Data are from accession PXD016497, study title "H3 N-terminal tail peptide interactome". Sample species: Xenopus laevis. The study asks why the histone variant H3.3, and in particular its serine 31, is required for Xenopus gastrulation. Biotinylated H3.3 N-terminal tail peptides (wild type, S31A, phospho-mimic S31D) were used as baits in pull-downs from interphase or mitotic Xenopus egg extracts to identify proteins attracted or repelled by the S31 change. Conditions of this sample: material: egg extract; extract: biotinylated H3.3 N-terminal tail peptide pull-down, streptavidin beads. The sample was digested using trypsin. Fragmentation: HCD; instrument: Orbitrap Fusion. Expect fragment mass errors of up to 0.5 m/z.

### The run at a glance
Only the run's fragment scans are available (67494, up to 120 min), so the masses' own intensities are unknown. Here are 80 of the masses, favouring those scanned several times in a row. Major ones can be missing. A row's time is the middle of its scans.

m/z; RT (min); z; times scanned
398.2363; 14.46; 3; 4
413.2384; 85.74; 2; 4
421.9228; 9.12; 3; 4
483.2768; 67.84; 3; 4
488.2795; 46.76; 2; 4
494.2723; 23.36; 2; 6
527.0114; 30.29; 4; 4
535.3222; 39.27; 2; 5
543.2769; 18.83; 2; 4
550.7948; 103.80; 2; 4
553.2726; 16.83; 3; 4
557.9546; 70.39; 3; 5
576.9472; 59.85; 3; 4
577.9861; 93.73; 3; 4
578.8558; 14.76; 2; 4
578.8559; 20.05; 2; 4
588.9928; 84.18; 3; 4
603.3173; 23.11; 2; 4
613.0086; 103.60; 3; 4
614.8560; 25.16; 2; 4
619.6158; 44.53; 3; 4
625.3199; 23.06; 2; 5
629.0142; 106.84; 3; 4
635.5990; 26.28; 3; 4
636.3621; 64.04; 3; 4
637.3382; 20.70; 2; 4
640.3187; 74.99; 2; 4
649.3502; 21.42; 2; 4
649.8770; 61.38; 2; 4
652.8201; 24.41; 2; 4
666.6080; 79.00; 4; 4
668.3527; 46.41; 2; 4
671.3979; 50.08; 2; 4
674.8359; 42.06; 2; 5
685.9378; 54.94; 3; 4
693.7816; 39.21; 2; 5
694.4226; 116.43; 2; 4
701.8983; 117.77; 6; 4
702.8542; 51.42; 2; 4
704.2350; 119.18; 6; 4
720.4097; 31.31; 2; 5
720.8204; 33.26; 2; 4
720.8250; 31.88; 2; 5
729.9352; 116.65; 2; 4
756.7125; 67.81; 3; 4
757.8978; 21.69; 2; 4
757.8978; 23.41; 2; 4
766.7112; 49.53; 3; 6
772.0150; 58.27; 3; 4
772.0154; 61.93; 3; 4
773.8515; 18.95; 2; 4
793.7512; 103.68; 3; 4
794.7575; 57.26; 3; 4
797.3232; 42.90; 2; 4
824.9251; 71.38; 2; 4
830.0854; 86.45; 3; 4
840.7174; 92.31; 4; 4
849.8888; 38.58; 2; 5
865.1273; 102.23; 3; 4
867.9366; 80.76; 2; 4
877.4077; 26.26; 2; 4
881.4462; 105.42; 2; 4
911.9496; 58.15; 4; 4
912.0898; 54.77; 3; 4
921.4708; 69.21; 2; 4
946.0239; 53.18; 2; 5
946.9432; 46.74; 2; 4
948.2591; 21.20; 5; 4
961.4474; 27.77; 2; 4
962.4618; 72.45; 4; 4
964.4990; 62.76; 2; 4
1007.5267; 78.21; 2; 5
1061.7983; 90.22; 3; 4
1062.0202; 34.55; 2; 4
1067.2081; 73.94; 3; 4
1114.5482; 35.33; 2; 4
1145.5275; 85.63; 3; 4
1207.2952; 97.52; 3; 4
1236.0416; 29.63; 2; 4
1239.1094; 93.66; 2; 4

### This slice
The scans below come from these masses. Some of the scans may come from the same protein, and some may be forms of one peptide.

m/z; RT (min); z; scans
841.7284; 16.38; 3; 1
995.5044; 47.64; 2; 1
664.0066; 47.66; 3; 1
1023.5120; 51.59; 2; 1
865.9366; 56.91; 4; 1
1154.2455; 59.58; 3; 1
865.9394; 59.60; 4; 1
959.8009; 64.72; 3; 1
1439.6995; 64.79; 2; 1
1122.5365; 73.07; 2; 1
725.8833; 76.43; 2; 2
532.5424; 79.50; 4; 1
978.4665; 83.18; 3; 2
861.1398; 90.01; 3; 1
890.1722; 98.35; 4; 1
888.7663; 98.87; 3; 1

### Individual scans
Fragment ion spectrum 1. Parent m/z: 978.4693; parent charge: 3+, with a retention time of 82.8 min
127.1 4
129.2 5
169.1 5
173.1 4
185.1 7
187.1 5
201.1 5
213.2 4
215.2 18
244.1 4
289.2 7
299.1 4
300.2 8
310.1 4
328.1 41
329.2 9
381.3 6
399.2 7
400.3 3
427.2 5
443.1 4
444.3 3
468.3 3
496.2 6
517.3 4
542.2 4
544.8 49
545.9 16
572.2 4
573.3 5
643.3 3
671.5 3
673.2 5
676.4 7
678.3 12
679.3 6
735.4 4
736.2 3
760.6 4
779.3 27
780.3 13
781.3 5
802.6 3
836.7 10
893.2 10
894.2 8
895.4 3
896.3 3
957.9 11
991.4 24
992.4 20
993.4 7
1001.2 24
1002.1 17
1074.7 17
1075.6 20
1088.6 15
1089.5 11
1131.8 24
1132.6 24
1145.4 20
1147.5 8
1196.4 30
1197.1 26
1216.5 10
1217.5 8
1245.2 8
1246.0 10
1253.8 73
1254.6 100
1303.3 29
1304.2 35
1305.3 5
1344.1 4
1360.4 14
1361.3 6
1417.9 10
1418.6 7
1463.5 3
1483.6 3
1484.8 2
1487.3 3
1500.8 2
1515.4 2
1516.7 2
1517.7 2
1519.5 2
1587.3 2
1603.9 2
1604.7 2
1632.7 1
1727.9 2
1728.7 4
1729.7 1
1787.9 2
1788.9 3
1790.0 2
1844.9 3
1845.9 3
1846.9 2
Peaks accounted for: 289.2 -> y3 +GGR | 678.3 -> y6 +PYE | 779.3 -> y7 +T | 991.4 -> y9 +PD | 496.2 -> y9²⁺ | 1088.6 -> y10 +P | 544.8 -> y10²⁺ | 1145.4 -> y11 +G | 573.3 -> y11²⁺ | 1216.5 -> y12 +A | 836.7 -> y16²⁺ | 893.2 -> y17²⁺ +L | 957.9 -> y18²⁺ +E | 1001.2 -> y19²⁺ +S | 1074.7 -> y20²⁺ +F | 1131.8 -> y21²⁺ +N | 1196.4 -> y22²⁺ +E | 1253.8 -> y23²⁺ +D | 1303.3 -> y24²⁺ +V | 215.2 -> b2 +VD | 328.1 -> b3 +L | 427.2 -> b4 +V | 542.2 -> b5 +D | 671.5 -> b6 +E | 1603.9 -> b14 | 802.6 -> b14²⁺ | 1787.9 -> b16 +IA | 1844.9 -> b17 +G | 310.1 -> b3-H2O | 187.1 -> a2 | 300.2 -> a3 | 679.3 -> y6 isotope | 780.3 -> y7 isotope | 1089.5 -> y10 isotope | 1217.5 -> y12 isotope | 1604.7 -> b14 isotope | 1845.9 -> b17 isotope
Shortlist:
1. VDLVDENFSELRGEIAGPPDTPYEGGR isolated at M+1, 55%
2. VDLVDEN(+0.98)FSELRGEIAGPPDTPYEGGR, 25%

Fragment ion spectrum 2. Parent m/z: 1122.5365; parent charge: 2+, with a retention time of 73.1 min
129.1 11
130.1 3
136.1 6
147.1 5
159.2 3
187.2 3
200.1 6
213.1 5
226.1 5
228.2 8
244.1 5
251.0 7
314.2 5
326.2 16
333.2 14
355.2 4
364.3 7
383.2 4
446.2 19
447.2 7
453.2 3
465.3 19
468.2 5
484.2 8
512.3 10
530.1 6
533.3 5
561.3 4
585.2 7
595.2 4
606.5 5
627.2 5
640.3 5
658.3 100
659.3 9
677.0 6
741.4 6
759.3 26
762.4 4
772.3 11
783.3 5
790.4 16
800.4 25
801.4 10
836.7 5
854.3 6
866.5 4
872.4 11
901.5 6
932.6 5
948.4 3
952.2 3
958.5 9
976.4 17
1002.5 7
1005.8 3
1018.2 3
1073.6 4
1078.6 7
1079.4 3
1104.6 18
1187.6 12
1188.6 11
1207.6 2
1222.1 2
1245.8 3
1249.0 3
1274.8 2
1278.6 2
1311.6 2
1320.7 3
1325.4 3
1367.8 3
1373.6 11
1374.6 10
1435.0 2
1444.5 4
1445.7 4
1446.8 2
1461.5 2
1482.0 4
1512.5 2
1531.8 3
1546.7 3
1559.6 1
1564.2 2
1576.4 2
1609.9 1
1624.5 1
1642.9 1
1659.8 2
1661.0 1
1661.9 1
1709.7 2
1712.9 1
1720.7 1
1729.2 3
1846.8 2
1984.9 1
Peaks accounted for: 147.1 -> y1 +K | 333.2 -> y2 +W | 446.2 -> y3 +L | 901.5 -> y7 | 1002.5 -> y8 +T | 1187.6 -> y10 +AN | 1373.6 -> y11 +W | 1659.8 -> y14 +NTA | 228.2 -> b2 +NL | 585.2 -> b6 | 1444.5 -> b14 | 129.1 -> y1-H2O | 453.2 -> b5-NH3 | 854.3 -> b9-NH3 | 200.1 -> a2 | 772.3 -> a8 | 800.4 -> y6 or b8 | 159.2 -> immonium W | 447.2 -> y3 isotope | 1188.6 -> y10 isotope | 1374.6 -> y11 isotope
Shortlist:
1. NLGNADNTAWANTTPQELWK, 99%

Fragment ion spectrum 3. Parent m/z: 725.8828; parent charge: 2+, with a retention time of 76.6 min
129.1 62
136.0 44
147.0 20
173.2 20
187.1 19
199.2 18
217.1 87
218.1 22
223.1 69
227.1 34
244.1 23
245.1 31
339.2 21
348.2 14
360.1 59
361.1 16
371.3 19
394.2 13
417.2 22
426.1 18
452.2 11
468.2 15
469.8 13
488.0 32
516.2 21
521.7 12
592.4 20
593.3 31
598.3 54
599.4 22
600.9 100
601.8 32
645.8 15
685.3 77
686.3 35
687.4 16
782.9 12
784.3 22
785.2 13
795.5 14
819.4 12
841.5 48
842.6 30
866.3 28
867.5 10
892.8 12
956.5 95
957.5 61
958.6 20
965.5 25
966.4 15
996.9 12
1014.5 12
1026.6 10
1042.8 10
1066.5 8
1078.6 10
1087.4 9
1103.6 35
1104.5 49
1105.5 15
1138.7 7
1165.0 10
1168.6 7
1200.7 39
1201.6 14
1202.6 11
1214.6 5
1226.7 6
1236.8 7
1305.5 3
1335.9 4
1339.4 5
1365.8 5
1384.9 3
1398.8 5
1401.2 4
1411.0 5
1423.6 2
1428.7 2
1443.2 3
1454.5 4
Peaks accounted for: 147.0 -> y1 +K | 598.3 -> y5 | 685.3 -> y6 +S | 784.3 -> y7 +V | 841.5 -> y8 +G | 956.5 -> y9 +D | 1103.6 -> y10 +F | 1200.7 -> y11 +P | 600.9 -> y11²⁺ | 348.2 -> b3 +SYP | 129.1 -> y1-H2O | 371.3 -> y3-NH3 | 223.1 -> a2 | 136.0 -> immonium Y | 599.4 -> y5 isotope | 686.3 -> y6 isotope | 785.2 -> y7 isotope | 842.6 -> y8 isotope | 957.5 -> y9 isotope | 1201.6 -> y11 isotope
Shortlist:
1. SYPFDGVSPLQLK, 99%

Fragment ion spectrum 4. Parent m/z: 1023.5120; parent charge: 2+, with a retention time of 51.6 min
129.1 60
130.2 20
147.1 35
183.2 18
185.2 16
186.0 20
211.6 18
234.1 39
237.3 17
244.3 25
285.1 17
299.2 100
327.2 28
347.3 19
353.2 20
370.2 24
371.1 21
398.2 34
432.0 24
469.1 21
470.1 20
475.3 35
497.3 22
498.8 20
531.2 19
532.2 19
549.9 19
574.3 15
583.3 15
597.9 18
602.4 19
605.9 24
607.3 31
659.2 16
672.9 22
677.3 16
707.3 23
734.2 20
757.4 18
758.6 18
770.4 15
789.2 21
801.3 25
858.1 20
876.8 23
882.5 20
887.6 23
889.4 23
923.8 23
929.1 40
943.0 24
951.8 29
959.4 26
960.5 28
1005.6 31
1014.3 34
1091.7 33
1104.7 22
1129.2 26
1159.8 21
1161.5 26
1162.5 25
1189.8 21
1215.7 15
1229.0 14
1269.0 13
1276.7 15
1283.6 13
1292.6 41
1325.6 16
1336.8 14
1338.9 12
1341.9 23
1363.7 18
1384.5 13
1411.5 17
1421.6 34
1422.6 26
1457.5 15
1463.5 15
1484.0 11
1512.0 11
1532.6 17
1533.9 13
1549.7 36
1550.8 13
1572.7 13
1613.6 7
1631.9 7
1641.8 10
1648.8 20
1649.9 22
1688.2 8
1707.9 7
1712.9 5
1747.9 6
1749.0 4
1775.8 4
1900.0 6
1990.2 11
Peaks accounted for: 147.1 -> y1 +K | 234.1 -> y2 +S | 347.3 -> y3 +L | 475.3 -> y4 +Q | 574.3 -> y5 +V | 1161.5 -> y10 | 1292.6 -> y11 +M | 1421.6 -> y12 +E | 1549.7 -> y13 +Q | 1648.8 -> y14 +V | 1747.9 -> y15 +V | 299.2 -> b3 +LGQ | 398.2 -> b4 +V | 497.3 -> b5 +V | 1900.0 -> b17 | 129.1 -> y1-H2O | 1532.6 -> y13-NH3 | 1631.9 -> y14-NH3 | 607.3 -> b6-H2O | 370.2 -> a4 | 1014.3 -> p-H2O²⁺ | 1422.6 -> y12 isotope | 1550.8 -> y13 isotope | 1649.9 -> y14 isotope | 1749.0 -> y15 isotope
Shortlist:
1. LGQVVQEMDETQNVQLSK, 99%

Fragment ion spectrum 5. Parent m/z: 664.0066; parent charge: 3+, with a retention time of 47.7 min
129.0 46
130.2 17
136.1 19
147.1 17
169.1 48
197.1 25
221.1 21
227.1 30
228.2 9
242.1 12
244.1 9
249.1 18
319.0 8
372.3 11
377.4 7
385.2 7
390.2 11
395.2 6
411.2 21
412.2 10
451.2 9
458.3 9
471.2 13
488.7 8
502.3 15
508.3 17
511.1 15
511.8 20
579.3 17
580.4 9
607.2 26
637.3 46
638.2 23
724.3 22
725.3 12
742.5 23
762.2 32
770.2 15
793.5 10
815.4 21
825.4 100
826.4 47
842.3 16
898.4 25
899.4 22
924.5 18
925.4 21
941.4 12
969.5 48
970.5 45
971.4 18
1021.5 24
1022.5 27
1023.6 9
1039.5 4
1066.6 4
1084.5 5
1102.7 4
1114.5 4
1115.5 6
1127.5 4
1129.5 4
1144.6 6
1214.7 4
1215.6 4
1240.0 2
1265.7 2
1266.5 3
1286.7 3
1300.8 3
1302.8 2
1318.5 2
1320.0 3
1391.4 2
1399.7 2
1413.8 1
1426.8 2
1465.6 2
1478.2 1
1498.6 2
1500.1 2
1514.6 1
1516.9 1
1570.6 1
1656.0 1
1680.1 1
Peaks accounted for: 147.1 -> y1 +K | 411.2 -> y3 +YT | 637.3 -> y5 +PE | 319.0 -> y5²⁺ | 724.3 -> y6 +S | 825.4 -> y7 +T | 924.5 -> y8 +V | 1021.5 -> y9 +P | 511.1 -> y9²⁺ | 508.3 -> b4 | 607.2 -> b5 +V | 898.4 -> b8 +YAG | 969.5 -> b9 +A | 1066.6 -> b10 +P | 1266.5 -> b12 +VT | 129.0 -> y1-H2O | 502.3 -> y9-H2O²⁺ | 579.3 -> a5 | 136.1 -> immonium Y | 638.2 -> y5 isotope | 725.3 -> y6 isotope | 826.4 -> y7 isotope
Shortlist:
1. LWAHVYAGAPVTSPEYTK, 99%

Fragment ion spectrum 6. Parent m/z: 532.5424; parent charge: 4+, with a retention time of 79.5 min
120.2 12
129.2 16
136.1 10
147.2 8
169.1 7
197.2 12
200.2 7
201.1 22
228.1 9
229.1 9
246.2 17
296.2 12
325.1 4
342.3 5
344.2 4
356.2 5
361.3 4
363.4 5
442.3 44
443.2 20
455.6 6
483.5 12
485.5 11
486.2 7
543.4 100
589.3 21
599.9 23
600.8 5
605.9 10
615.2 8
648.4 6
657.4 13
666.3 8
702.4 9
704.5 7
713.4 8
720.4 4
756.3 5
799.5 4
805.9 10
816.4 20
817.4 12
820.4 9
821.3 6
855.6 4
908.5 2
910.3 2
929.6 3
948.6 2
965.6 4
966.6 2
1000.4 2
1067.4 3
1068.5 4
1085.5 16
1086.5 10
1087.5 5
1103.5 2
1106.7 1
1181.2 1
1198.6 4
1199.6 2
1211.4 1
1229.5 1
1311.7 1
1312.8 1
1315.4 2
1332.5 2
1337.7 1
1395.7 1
Peaks accounted for: 147.2 -> y1 +K | 246.2 -> y2 +V | 442.3 -> y4 +PV | 589.3 -> y5 +F | 702.4 -> y6 +I | 816.4 -> y7 +N | 929.6 -> y8 +L | 1085.5 -> b9 | 543.4 -> b9²⁺ | 1198.6 -> b10 +I | 599.9 -> b10²⁺ | 1311.7 -> b11 +L | 713.4 -> b12²⁺ +N | 228.1 -> y2-H2O | 799.5 -> y7-NH3 | 1067.4 -> b9-H2O | 1068.5 -> b9-NH3 | 704.5 -> b12-H2O²⁺ | 120.2 -> immonium F | 817.4 -> y7 isotope | 1086.5 -> b9 isotope | 1199.6 -> b10 isotope | 1312.8 -> b11 isotope
Shortlist:
1. HKPTFTEEDILNIFPVVK, 99%

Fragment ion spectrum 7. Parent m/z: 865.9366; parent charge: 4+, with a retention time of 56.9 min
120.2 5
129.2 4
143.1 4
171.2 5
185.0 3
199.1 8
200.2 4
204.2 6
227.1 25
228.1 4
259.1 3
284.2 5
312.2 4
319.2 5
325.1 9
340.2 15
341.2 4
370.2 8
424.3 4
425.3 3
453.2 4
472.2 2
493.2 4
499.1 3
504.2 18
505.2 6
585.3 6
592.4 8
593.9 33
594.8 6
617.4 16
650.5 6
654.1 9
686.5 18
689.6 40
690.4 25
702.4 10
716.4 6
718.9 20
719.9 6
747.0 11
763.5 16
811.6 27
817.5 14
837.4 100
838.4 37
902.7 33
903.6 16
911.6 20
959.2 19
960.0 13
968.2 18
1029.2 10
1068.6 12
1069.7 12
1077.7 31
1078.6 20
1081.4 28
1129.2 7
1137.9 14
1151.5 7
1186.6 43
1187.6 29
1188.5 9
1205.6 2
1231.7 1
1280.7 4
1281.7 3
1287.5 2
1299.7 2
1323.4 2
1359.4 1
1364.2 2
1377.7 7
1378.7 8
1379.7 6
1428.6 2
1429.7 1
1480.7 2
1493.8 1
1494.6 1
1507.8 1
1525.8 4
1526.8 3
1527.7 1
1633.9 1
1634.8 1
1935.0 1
Peaks accounted for: 204.2 -> y2 +GK | 319.2 -> y3 +D | 504.2 -> y5 +GQ | 617.4 -> y6 +I | 716.4 -> y7 +V | 817.5 -> y8 +T | 1186.6 -> y12 | 593.9 -> y12²⁺ | 1299.7 -> y13 +L | 650.5 -> y13²⁺ | 1525.8 -> y15 +PE | 763.5 -> y15²⁺ | 171.2 -> b2 +AV | 284.2 -> b3 +L | 747.0 -> b14²⁺ | 911.6 -> b17²⁺ +EIS | 1935.0 -> b18 +L | 968.2 -> b18²⁺ | 1081.4 -> b20²⁺ +PE | 1137.9 -> b21²⁺ +L | 129.2 -> y1-H2O | 902.7 -> b17-H2O²⁺ | 959.2 -> b18-H2O²⁺ | 143.1 -> a2 | 811.6 -> b15²⁺ or y16-NH3²⁺ | 505.2 -> y5 isotope | 1187.6 -> y12 isotope | 1526.8 -> y15 isotope
Shortlist:
1. AVLGNKEHQSENGQEISLPELPSGQTVIGQDGK isolated at M+1, 40%
2. AVLGNKEHQSEN(+0.98)GQEISLPELPSGQTVIGQDGK, 25%
3. AVLGNKEHQSENGQ(+0.98)EISLPELPSGQTVIGQDGK, 15%

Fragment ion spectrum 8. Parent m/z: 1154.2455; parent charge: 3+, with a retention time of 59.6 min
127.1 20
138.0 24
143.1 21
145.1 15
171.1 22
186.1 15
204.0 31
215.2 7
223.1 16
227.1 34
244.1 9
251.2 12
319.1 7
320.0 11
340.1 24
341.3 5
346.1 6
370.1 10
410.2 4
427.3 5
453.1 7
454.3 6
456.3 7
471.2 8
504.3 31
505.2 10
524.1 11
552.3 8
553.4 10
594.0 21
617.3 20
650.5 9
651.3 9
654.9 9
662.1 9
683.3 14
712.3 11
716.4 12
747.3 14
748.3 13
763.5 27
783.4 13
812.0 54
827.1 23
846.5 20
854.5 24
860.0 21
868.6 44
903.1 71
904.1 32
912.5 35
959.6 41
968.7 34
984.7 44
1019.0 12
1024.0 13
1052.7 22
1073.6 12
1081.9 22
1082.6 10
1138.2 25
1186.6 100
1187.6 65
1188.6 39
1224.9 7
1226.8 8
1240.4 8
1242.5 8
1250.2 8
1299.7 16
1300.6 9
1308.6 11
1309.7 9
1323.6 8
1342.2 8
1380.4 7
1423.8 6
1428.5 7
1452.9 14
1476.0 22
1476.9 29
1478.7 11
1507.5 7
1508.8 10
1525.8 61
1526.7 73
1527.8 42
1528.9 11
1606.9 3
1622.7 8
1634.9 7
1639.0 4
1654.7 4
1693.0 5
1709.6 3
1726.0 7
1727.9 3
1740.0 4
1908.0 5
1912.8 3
Peaks accounted for: 204.0 -> y2 +GK | 319.1 -> y3 +D | 504.3 -> y5 +GQ | 617.3 -> y6 +I | 716.4 -> y7 +V | 1186.6 -> y12 | 594.0 -> y12²⁺ | 1299.7 -> y13 +L | 650.5 -> y13²⁺ | 1428.5 -> y14 +E | 1525.8 -> y15 +P | 763.5 -> y15²⁺ | 1639.0 -> y16 +L | 1726.0 -> y17 +S | 984.7 -> y19²⁺ +EI | 1242.5 -> y24²⁺ | 171.1 -> b2 +AV | 712.3 -> b7 | 1308.6 -> b12 | 654.9 -> b12²⁺ | 683.3 -> b13²⁺ +G | 747.3 -> b14²⁺ +Q | 1622.7 -> b15 +E | 812.0 -> b15²⁺ | 868.6 -> b16²⁺ +I | 968.7 -> b18²⁺ +SL | 1081.9 -> b20²⁺ +PE | 1138.2 -> b21²⁺ +L | 186.1 -> y2-H2O | 1508.8 -> y15-NH3 | 854.5 -> y17-H2O²⁺ | 903.1 -> b17-H2O²⁺ | 143.1 -> a2 | 427.3 -> a5 | 959.6 -> b18-H2O²⁺ or b9-H2O | 505.2 -> y5 isotope | 1187.6 -> y12 isotope | 1300.6 -> y13 isotope | 1309.7 -> b12 isotope
Shortlist:
1. AVLGNKEHQSEN(+0.98)GQEISLPELPSGQTVIGQDGK, 85%
2. AVLGN(+0.98)KEHQSENGQEISLPELPSGQTVIGQDGK, 10%

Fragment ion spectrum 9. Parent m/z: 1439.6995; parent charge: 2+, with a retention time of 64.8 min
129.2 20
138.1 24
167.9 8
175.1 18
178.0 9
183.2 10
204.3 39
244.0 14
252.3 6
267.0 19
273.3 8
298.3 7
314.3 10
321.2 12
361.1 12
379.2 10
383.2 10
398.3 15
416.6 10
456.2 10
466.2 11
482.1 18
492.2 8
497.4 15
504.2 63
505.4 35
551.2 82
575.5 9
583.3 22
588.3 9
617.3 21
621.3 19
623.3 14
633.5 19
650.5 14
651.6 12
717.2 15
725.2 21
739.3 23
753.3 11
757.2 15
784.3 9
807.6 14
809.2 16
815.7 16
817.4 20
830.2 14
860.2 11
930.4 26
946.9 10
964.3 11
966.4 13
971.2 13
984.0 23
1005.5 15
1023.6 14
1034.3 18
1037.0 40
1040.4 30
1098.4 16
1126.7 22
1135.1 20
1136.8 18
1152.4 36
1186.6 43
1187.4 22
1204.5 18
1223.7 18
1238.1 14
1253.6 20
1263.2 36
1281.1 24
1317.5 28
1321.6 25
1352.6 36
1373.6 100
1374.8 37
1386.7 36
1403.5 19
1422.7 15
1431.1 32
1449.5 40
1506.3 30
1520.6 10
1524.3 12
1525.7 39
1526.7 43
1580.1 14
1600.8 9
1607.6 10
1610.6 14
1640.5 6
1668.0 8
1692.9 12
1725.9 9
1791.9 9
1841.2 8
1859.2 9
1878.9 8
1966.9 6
Peaks accounted for: 504.2 -> y5 | 617.3 -> y6 +I | 817.4 -> y8 +TV | 1186.6 -> y12 | 650.5 -> y13²⁺ +L | 1525.7 -> y15 +PE | 1725.9 -> y17 +SL | 267.0 -> b2 +EH | 482.1 -> b4 +QS | 725.2 -> b6 +EN | 1152.4 -> b10 | 1352.6 -> b12 +SL | 1449.5 -> b13 +P | 1431.1 -> p-NH3²⁺ | 1187.4 -> y12 isotope | 1526.7 -> y15 isotope
Shortlist:
1. EHQSENGQEISLPELPSGQTVIGQDGK isolated at M+1, 95%

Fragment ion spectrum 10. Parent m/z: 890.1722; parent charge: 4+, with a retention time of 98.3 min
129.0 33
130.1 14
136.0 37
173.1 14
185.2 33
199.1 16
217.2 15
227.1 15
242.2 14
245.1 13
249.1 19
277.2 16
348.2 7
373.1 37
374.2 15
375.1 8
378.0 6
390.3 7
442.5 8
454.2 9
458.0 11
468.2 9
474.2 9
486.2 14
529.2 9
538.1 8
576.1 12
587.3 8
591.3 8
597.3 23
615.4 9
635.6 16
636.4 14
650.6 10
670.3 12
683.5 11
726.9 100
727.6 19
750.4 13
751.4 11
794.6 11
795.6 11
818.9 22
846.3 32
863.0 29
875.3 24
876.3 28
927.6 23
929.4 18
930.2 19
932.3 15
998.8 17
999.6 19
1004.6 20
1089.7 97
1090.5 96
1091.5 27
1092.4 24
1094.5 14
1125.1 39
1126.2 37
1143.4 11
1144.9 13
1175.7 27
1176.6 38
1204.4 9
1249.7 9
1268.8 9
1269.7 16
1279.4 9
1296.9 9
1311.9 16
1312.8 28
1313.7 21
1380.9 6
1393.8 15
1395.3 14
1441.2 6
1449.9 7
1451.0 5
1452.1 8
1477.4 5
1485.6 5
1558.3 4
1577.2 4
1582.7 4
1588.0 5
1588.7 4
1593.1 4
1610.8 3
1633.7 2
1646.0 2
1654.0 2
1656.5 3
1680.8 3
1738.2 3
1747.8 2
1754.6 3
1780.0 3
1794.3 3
Peaks accounted for: 597.3 -> y5 | 794.6 -> y14²⁺ | 863.0 -> y15²⁺ +H | 927.6 -> y16²⁺ +E | 1089.7 -> y19²⁺ +PQV | 726.9 -> y19³⁺ | 1175.7 -> y21²⁺ +TA | 1268.8 -> y22²⁺ +W | 846.3 -> y22³⁺ | 875.3 -> y23³⁺ +S | 1393.8 -> y24²⁺ +Y | 185.2 -> b2 +IA | 245.1 -> y2-NH3 | 1441.2 -> y25-H2O²⁺ | 1588.7 -> b28-H2O²⁺ | 1125.1 -> y20²⁺ or y29³⁺ | 136.0 -> immonium Y
Shortlist:
1. IATPFQLYSWTAPQVEHAMDCVRAEDAYTSR isolated at M+1, 98%

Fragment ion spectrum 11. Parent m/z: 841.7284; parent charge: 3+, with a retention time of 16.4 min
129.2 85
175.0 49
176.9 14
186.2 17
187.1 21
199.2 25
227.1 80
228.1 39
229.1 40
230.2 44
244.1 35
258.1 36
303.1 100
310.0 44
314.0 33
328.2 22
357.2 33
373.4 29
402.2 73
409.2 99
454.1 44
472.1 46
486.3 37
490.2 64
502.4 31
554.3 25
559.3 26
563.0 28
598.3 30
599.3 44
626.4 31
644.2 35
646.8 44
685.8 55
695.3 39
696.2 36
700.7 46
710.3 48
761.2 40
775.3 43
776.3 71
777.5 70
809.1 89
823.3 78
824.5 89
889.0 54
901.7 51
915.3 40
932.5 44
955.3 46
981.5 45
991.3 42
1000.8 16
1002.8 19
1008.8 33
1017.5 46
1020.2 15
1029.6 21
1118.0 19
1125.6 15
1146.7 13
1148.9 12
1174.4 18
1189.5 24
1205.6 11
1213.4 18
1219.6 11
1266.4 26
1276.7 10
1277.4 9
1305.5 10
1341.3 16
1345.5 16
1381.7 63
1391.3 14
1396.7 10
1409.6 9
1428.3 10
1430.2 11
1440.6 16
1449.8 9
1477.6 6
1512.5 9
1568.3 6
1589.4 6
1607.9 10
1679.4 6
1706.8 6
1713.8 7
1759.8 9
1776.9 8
Peaks accounted for: 176.9 -> y2 +SA | 490.2 -> y5 +PES | 230.2 -> b2 +TK | 559.3 -> b5 +EAE | 761.2 -> b14²⁺ | 1776.9 -> b17 +NAA | 889.0 -> b17²⁺ | 932.5 -> b18²⁺ +S | 1017.5 -> b20²⁺ +VA | 1174.4 -> b23²⁺ +PES | 1189.5 -> b11-NH3 | 1759.8 -> b17-NH3
Shortlist:
1. TKEAEKSETSDSNLNAASVAPESSA, 90%

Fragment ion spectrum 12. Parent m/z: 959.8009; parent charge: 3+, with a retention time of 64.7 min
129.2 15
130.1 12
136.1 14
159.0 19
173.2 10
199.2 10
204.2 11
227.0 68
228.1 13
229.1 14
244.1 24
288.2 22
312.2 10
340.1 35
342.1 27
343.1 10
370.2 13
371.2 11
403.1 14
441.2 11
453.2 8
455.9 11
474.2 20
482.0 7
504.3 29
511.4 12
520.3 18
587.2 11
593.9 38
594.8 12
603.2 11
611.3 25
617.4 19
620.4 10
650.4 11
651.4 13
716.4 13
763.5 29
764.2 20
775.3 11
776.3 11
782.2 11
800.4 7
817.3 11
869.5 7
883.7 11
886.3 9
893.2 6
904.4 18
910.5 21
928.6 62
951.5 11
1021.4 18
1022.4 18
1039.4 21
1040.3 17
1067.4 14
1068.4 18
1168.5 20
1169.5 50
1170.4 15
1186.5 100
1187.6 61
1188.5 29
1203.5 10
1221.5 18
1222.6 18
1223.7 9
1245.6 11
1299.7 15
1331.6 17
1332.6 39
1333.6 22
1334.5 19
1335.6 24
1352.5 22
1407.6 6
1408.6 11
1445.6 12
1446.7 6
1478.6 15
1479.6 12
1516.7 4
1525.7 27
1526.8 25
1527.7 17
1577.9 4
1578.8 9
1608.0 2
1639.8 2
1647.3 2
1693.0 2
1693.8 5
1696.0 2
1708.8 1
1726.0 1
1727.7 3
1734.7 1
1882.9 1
Relative to scan 8, this peptide measures about 583.33 Da lighter. The peaks in common include that scan's y7, y12, y12²⁺, y13, y13²⁺, y15, y15²⁺ and y17. Shifted by that mass, divided by the ion's charge: that scan's b14²⁺ to 455.9 (b8²⁺ here), b15 to 1039.4 (b9 here), b15²⁺ to 520.3 (b9²⁺ here).
Peaks accounted for: 204.2 -> y2 +GK | 504.3 -> y5 +GQD | 617.4 -> y6 +I | 716.4 -> y7 +V | 817.3 -> y8 +T | 1186.5 -> y12 | 593.9 -> y12²⁺ | 1299.7 -> y13 +L | 650.4 -> y13²⁺ | 1525.7 -> y15 +PE | 763.5 -> y15²⁺ | 1726.0 -> y17 +SL | 782.2 -> b7 | 455.9 -> b8²⁺ +Q | 1039.4 -> b9 +E | 520.3 -> b9²⁺ | 620.4 -> b11²⁺ +IS | 1352.5 -> b12 +L | 1578.8 -> b14 +PE | 129.2 -> y1-H2O | 800.4 -> y8-NH3 | 1169.5 -> y12-NH3 | 764.2 -> b7-H2O | 893.2 -> b8-NH3 | 1021.4 -> b9-H2O | 1221.5 -> b11-H2O | 1335.6 -> b12-NH3 | 611.3 -> b5 or b11-H2O²⁺ | 1170.4 -> y12-NH3 isotope | 1526.8 -> y15 isotope
Shortlist:
1. EHQSENGQEISLPELPSGQTVIGQDGK, 99%

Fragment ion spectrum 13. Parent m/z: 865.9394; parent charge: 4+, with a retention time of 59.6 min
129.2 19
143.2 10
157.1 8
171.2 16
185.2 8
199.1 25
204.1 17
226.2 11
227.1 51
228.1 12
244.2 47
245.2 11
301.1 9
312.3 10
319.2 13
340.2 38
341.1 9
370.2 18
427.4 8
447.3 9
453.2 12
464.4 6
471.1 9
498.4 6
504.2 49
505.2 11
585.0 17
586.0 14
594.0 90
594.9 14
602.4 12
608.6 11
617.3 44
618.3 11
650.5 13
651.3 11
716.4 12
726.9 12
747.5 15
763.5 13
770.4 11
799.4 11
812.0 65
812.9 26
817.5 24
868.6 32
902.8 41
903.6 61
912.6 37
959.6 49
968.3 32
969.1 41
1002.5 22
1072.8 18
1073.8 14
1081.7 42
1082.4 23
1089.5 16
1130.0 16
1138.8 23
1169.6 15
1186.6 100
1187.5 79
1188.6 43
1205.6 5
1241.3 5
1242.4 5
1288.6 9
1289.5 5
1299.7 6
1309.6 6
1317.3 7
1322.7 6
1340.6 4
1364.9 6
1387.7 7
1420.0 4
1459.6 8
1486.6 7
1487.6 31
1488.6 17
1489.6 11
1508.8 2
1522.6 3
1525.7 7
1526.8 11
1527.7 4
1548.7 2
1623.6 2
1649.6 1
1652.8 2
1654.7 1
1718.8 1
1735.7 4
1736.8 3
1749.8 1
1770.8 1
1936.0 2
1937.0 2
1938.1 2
The same neutral mass as scan 8, at another charge and at about the same time. Recurring here: that scan's y7, y12, y12²⁺, y13, y13²⁺, y15, y15²⁺ and y24²⁺.
Peaks accounted for: 204.1 -> y2 +GK | 319.2 -> y3 +D | 447.3 -> y4 +Q | 504.2 -> y5 +G | 617.3 -> y6 +I | 716.4 -> y7 +V | 817.5 -> y8 +T | 1002.5 -> y10 +GQ | 1089.5 -> y11 +S | 1186.6 -> y12 +P | 594.0 -> y12²⁺ | 1299.7 -> y13 +L | 650.5 -> y13²⁺ | 1525.7 -> y15 +PE | 763.5 -> y15²⁺ | 1242.4 -> y24²⁺ | 171.2 -> b2 +AV | 747.5 -> b14²⁺ | 812.0 -> b15²⁺ +E | 1735.7 -> b16 +I | 868.6 -> b16²⁺ | 608.6 -> b17³⁺ +S | 1936.0 -> b18 +L | 968.3 -> b18²⁺ | 1081.7 -> b20²⁺ +PE | 1322.7 -> b25²⁺ | 129.2 -> y1-H2O | 301.1 -> y3-H2O | 799.4 -> y8-H2O | 1169.6 -> y12-NH3 | 959.6 -> b18-H2O²⁺ | 143.2 -> a2 | 505.2 -> y5 isotope | 618.3 -> y6 isotope | 1187.5 -> y12 isotope | 1736.8 -> b16 isotope | 1937.0 -> b18 isotope
Shortlist:
1. AVLGNKEHQSEN(+0.98)GQEISLPELPSGQTVIGQDGK, 75%
2. AVLGNKEHQSENGQ(+0.98)EISLPELPSGQTVIGQDGK, 10%
3. AVLGN(+0.98)KEHQSENGQEISLPELPSGQTVIGQDGK, 10%
4. AVLGNKEHQ(+0.98)SENGQEISLPELPSGQTVIGQDGK, 5%

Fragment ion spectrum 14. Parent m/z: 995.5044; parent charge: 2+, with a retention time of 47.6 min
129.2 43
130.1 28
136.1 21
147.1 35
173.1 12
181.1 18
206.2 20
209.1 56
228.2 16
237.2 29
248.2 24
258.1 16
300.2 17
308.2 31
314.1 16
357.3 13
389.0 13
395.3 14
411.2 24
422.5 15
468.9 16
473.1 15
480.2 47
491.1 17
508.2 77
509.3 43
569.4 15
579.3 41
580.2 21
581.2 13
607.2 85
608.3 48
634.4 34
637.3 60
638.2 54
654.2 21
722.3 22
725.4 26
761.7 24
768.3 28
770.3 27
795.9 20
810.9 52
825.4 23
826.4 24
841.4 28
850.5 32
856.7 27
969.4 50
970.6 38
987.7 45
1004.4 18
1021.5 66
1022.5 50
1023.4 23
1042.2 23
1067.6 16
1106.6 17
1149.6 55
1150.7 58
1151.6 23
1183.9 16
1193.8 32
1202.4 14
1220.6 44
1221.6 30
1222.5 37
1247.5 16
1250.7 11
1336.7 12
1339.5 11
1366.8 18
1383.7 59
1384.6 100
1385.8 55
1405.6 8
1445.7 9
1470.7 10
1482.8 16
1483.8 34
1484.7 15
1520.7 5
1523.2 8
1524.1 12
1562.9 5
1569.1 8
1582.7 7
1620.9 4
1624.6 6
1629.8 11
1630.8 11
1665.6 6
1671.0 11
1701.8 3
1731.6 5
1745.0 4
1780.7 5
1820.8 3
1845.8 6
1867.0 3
The same neutral mass as scan 5, in a different charge state and at about the same time. The peaks in common include scan 5's b4, b5, b9, y1, y3, y5, y7 and y9.
Peaks accounted for: 147.1 -> y1 +K | 248.2 -> y2 +T | 411.2 -> y3 +Y | 637.3 -> y5 +PE | 825.4 -> y7 +TS | 1021.5 -> y9 +PV | 1149.6 -> y11 +GA | 1220.6 -> y12 +A | 1383.7 -> y13 +Y | 1482.8 -> y14 +V | 300.2 -> b2 +LW | 508.2 -> b4 +AH | 607.2 -> b5 +V | 770.3 -> b6 +Y | 841.4 -> b7 +A | 969.4 -> b9 +GA | 1004.4 -> y9-NH3 | 480.2 -> a4 | 579.3 -> a5 | 136.1 -> immonium Y | 970.6 -> b9 isotope | 1022.5 -> y9 isotope | 1221.6 -> y12 isotope
Shortlist:
1. LWAHVYAGAPVTSPEYTK, 99%

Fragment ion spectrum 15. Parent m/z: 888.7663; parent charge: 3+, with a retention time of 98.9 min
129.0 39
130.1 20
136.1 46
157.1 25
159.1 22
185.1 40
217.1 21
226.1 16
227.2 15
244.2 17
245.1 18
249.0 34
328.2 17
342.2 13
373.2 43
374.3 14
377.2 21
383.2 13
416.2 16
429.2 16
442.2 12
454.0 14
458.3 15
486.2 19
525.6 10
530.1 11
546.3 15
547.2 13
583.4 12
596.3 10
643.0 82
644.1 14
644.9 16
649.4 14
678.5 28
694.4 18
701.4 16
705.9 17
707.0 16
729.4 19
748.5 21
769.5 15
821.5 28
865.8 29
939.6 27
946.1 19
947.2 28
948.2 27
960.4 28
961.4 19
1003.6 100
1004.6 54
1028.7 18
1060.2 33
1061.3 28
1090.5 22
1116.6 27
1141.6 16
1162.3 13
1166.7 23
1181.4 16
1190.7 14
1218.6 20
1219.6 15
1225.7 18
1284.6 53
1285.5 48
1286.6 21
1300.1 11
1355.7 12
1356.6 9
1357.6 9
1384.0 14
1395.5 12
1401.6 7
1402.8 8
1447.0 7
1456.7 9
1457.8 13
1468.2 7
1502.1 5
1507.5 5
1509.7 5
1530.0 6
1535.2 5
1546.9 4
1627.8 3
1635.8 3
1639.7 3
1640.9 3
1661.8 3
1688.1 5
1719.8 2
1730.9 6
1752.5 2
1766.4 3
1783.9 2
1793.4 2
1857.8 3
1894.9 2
Peaks accounted for: 377.2 -> y3 +CVR | 694.4 -> y6 +AMD | 416.2 -> y7²⁺ +H | 960.4 -> y8 +E | 1284.6 -> y11 +PQV | 643.0 -> y11²⁺ | 429.2 -> y11³⁺ | 1355.7 -> y12 +A | 678.5 -> y12²⁺ | 1456.7 -> y13 +T | 865.8 -> y15²⁺ +SW | 947.2 -> y16²⁺ +Y | 1003.6 -> y17²⁺ +L | 185.1 -> b2 +IA | 383.2 -> b4 +TP | 157.1 -> a2 or y1-H2O | 136.1 -> immonium Y | 159.1 -> immonium W | 961.4 -> y8 isotope | 1285.5 -> y11 isotope | 1356.6 -> y12 isotope
Shortlist:
1. IATPFQLYSWTAPQVEHAMDCVR isolated at M+1, 95%

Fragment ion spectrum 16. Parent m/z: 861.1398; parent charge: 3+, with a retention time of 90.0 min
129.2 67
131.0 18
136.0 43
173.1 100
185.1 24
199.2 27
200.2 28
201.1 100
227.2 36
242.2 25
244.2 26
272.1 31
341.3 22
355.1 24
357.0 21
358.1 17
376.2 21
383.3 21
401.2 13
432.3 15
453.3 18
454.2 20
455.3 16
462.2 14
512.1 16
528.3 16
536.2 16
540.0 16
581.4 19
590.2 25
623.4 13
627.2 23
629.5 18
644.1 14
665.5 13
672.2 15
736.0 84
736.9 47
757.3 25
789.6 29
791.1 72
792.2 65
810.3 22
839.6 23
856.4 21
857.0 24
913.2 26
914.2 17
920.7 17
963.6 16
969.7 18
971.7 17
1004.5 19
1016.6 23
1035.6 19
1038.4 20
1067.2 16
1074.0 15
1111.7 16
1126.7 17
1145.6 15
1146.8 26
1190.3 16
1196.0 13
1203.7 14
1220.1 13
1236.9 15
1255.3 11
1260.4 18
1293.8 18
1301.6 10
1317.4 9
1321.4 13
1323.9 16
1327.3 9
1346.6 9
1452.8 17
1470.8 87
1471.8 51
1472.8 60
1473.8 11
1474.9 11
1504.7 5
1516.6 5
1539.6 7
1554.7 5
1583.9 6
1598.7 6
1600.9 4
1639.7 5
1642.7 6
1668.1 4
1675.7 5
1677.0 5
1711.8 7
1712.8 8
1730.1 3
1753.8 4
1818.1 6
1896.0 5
Peaks accounted for: 376.2 -> y3 +TQK | 590.2 -> y5 +TL | 789.6 -> y7 +KA | 1016.6 -> y9 +NL | 1145.6 -> y10 +E | 1470.8 -> y13 +PDL | 736.0 -> y13²⁺ | 1598.7 -> y14 +Q | 1711.8 -> y15 +L | 856.4 -> y15²⁺ | 913.2 -> y16²⁺ +L | 969.7 -> y17²⁺ +L | 201.1 -> b2 +SL | 272.1 -> b3 +A | 401.2 -> b4 +E | 644.1 -> b6 +EN | 757.3 -> b7 +L | 1111.7 -> b10 +LLQ | 129.2 -> y1-H2O | 791.1 -> y14-H2O²⁺ | 1146.8 -> y20-H2O²⁺ | 512.1 -> b5-H2O | 627.2 -> b6-NH3 | 173.1 -> a2 | 244.2 -> a3 | 1471.8 -> y13 isotope | 1712.8 -> y15 isotope
Shortlist:
1. SLAEENLLLQPDLENLKATLTQK, 99%

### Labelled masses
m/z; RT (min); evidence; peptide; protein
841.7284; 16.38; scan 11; TKEAEKSETSDSNLNAASVAPESSA; cluh.L
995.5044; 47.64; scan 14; LWAHVYAGAPVTSPEYTK; ube2k.S
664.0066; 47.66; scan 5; LWAHVYAGAPVTSPEYTK; ube2k.S
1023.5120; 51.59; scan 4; LGQVVQEMDETQNVQLSK; vps37b.L
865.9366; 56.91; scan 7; AVLGNKEHQSENGQEISLPELPSGQTVIGQDGK isolated at M+1 (only a guess); siva1.S, if the peptide is right
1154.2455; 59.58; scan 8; AVLGNKEHQSEN(+0.98)GQEISLPELPSGQTVIGQDGK (site uncertain); siva1.S
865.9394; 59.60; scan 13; AVLGNKEHQSEN(+0.98)GQEISLPELPSGQTVIGQDGK (site uncertain); siva1.S
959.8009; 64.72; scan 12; EHQSENGQEISLPELPSGQTVIGQDGK; siva1.S
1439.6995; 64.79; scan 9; EHQSENGQEISLPELPSGQTVIGQDGK isolated at M+1; siva1.S
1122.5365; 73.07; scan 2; NLGNADNTAWANTTPQELWK; a variant or close relative of cluh.L
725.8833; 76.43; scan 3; SYPFDGVSPLQLK; siva1.S
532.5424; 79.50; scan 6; HKPTFTEEDILNIFPVVK; cluh.L
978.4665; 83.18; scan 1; VDLVDENFSELRGEIAGPPDTPYEGGR isolated at M+1 (uncertain); ube2k.S
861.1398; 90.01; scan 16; SLAEENLLLQPDLENLKATLTQK; vps37b.L
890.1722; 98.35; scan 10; IATPFQLYSWTAPQVEHAMDCVRAEDAYTSR isolated at M+1; cluh.L
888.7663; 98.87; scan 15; IATPFQLYSWTAPQVEHAMDCVR isolated at M+1; cluh.L

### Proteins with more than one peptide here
- Scans 1, 5 and 14: 2 peptides of Ubiquitin-conjugating enzyme E2 K (ube2k.S, Q8AVM8). These scans cover residues 29-55 and 147-164 of its 200 residues.
- Scans 2, 6, 10, 11 and 15: 5 peptides of Clustered mitochondria protein homolog (cluh.L, A0A8J0U629) or of its close relatives.
- Scans 3, 8, 9, 12 and 13: 3 peptides of Uncharacterized protein LOC100049128 isoform X1 (siva1.S, A0A8J1LMK9). These scans cover residues 5-17 and 52-84 of its 196 residues. Scan 7 may belong here too.
- Scans 4 and 16: 2 peptides of Flj12750-prov protein (vps37b.L, Q8AVK6). These scans cover residues 26-43 and 52-74 of its 281 residues.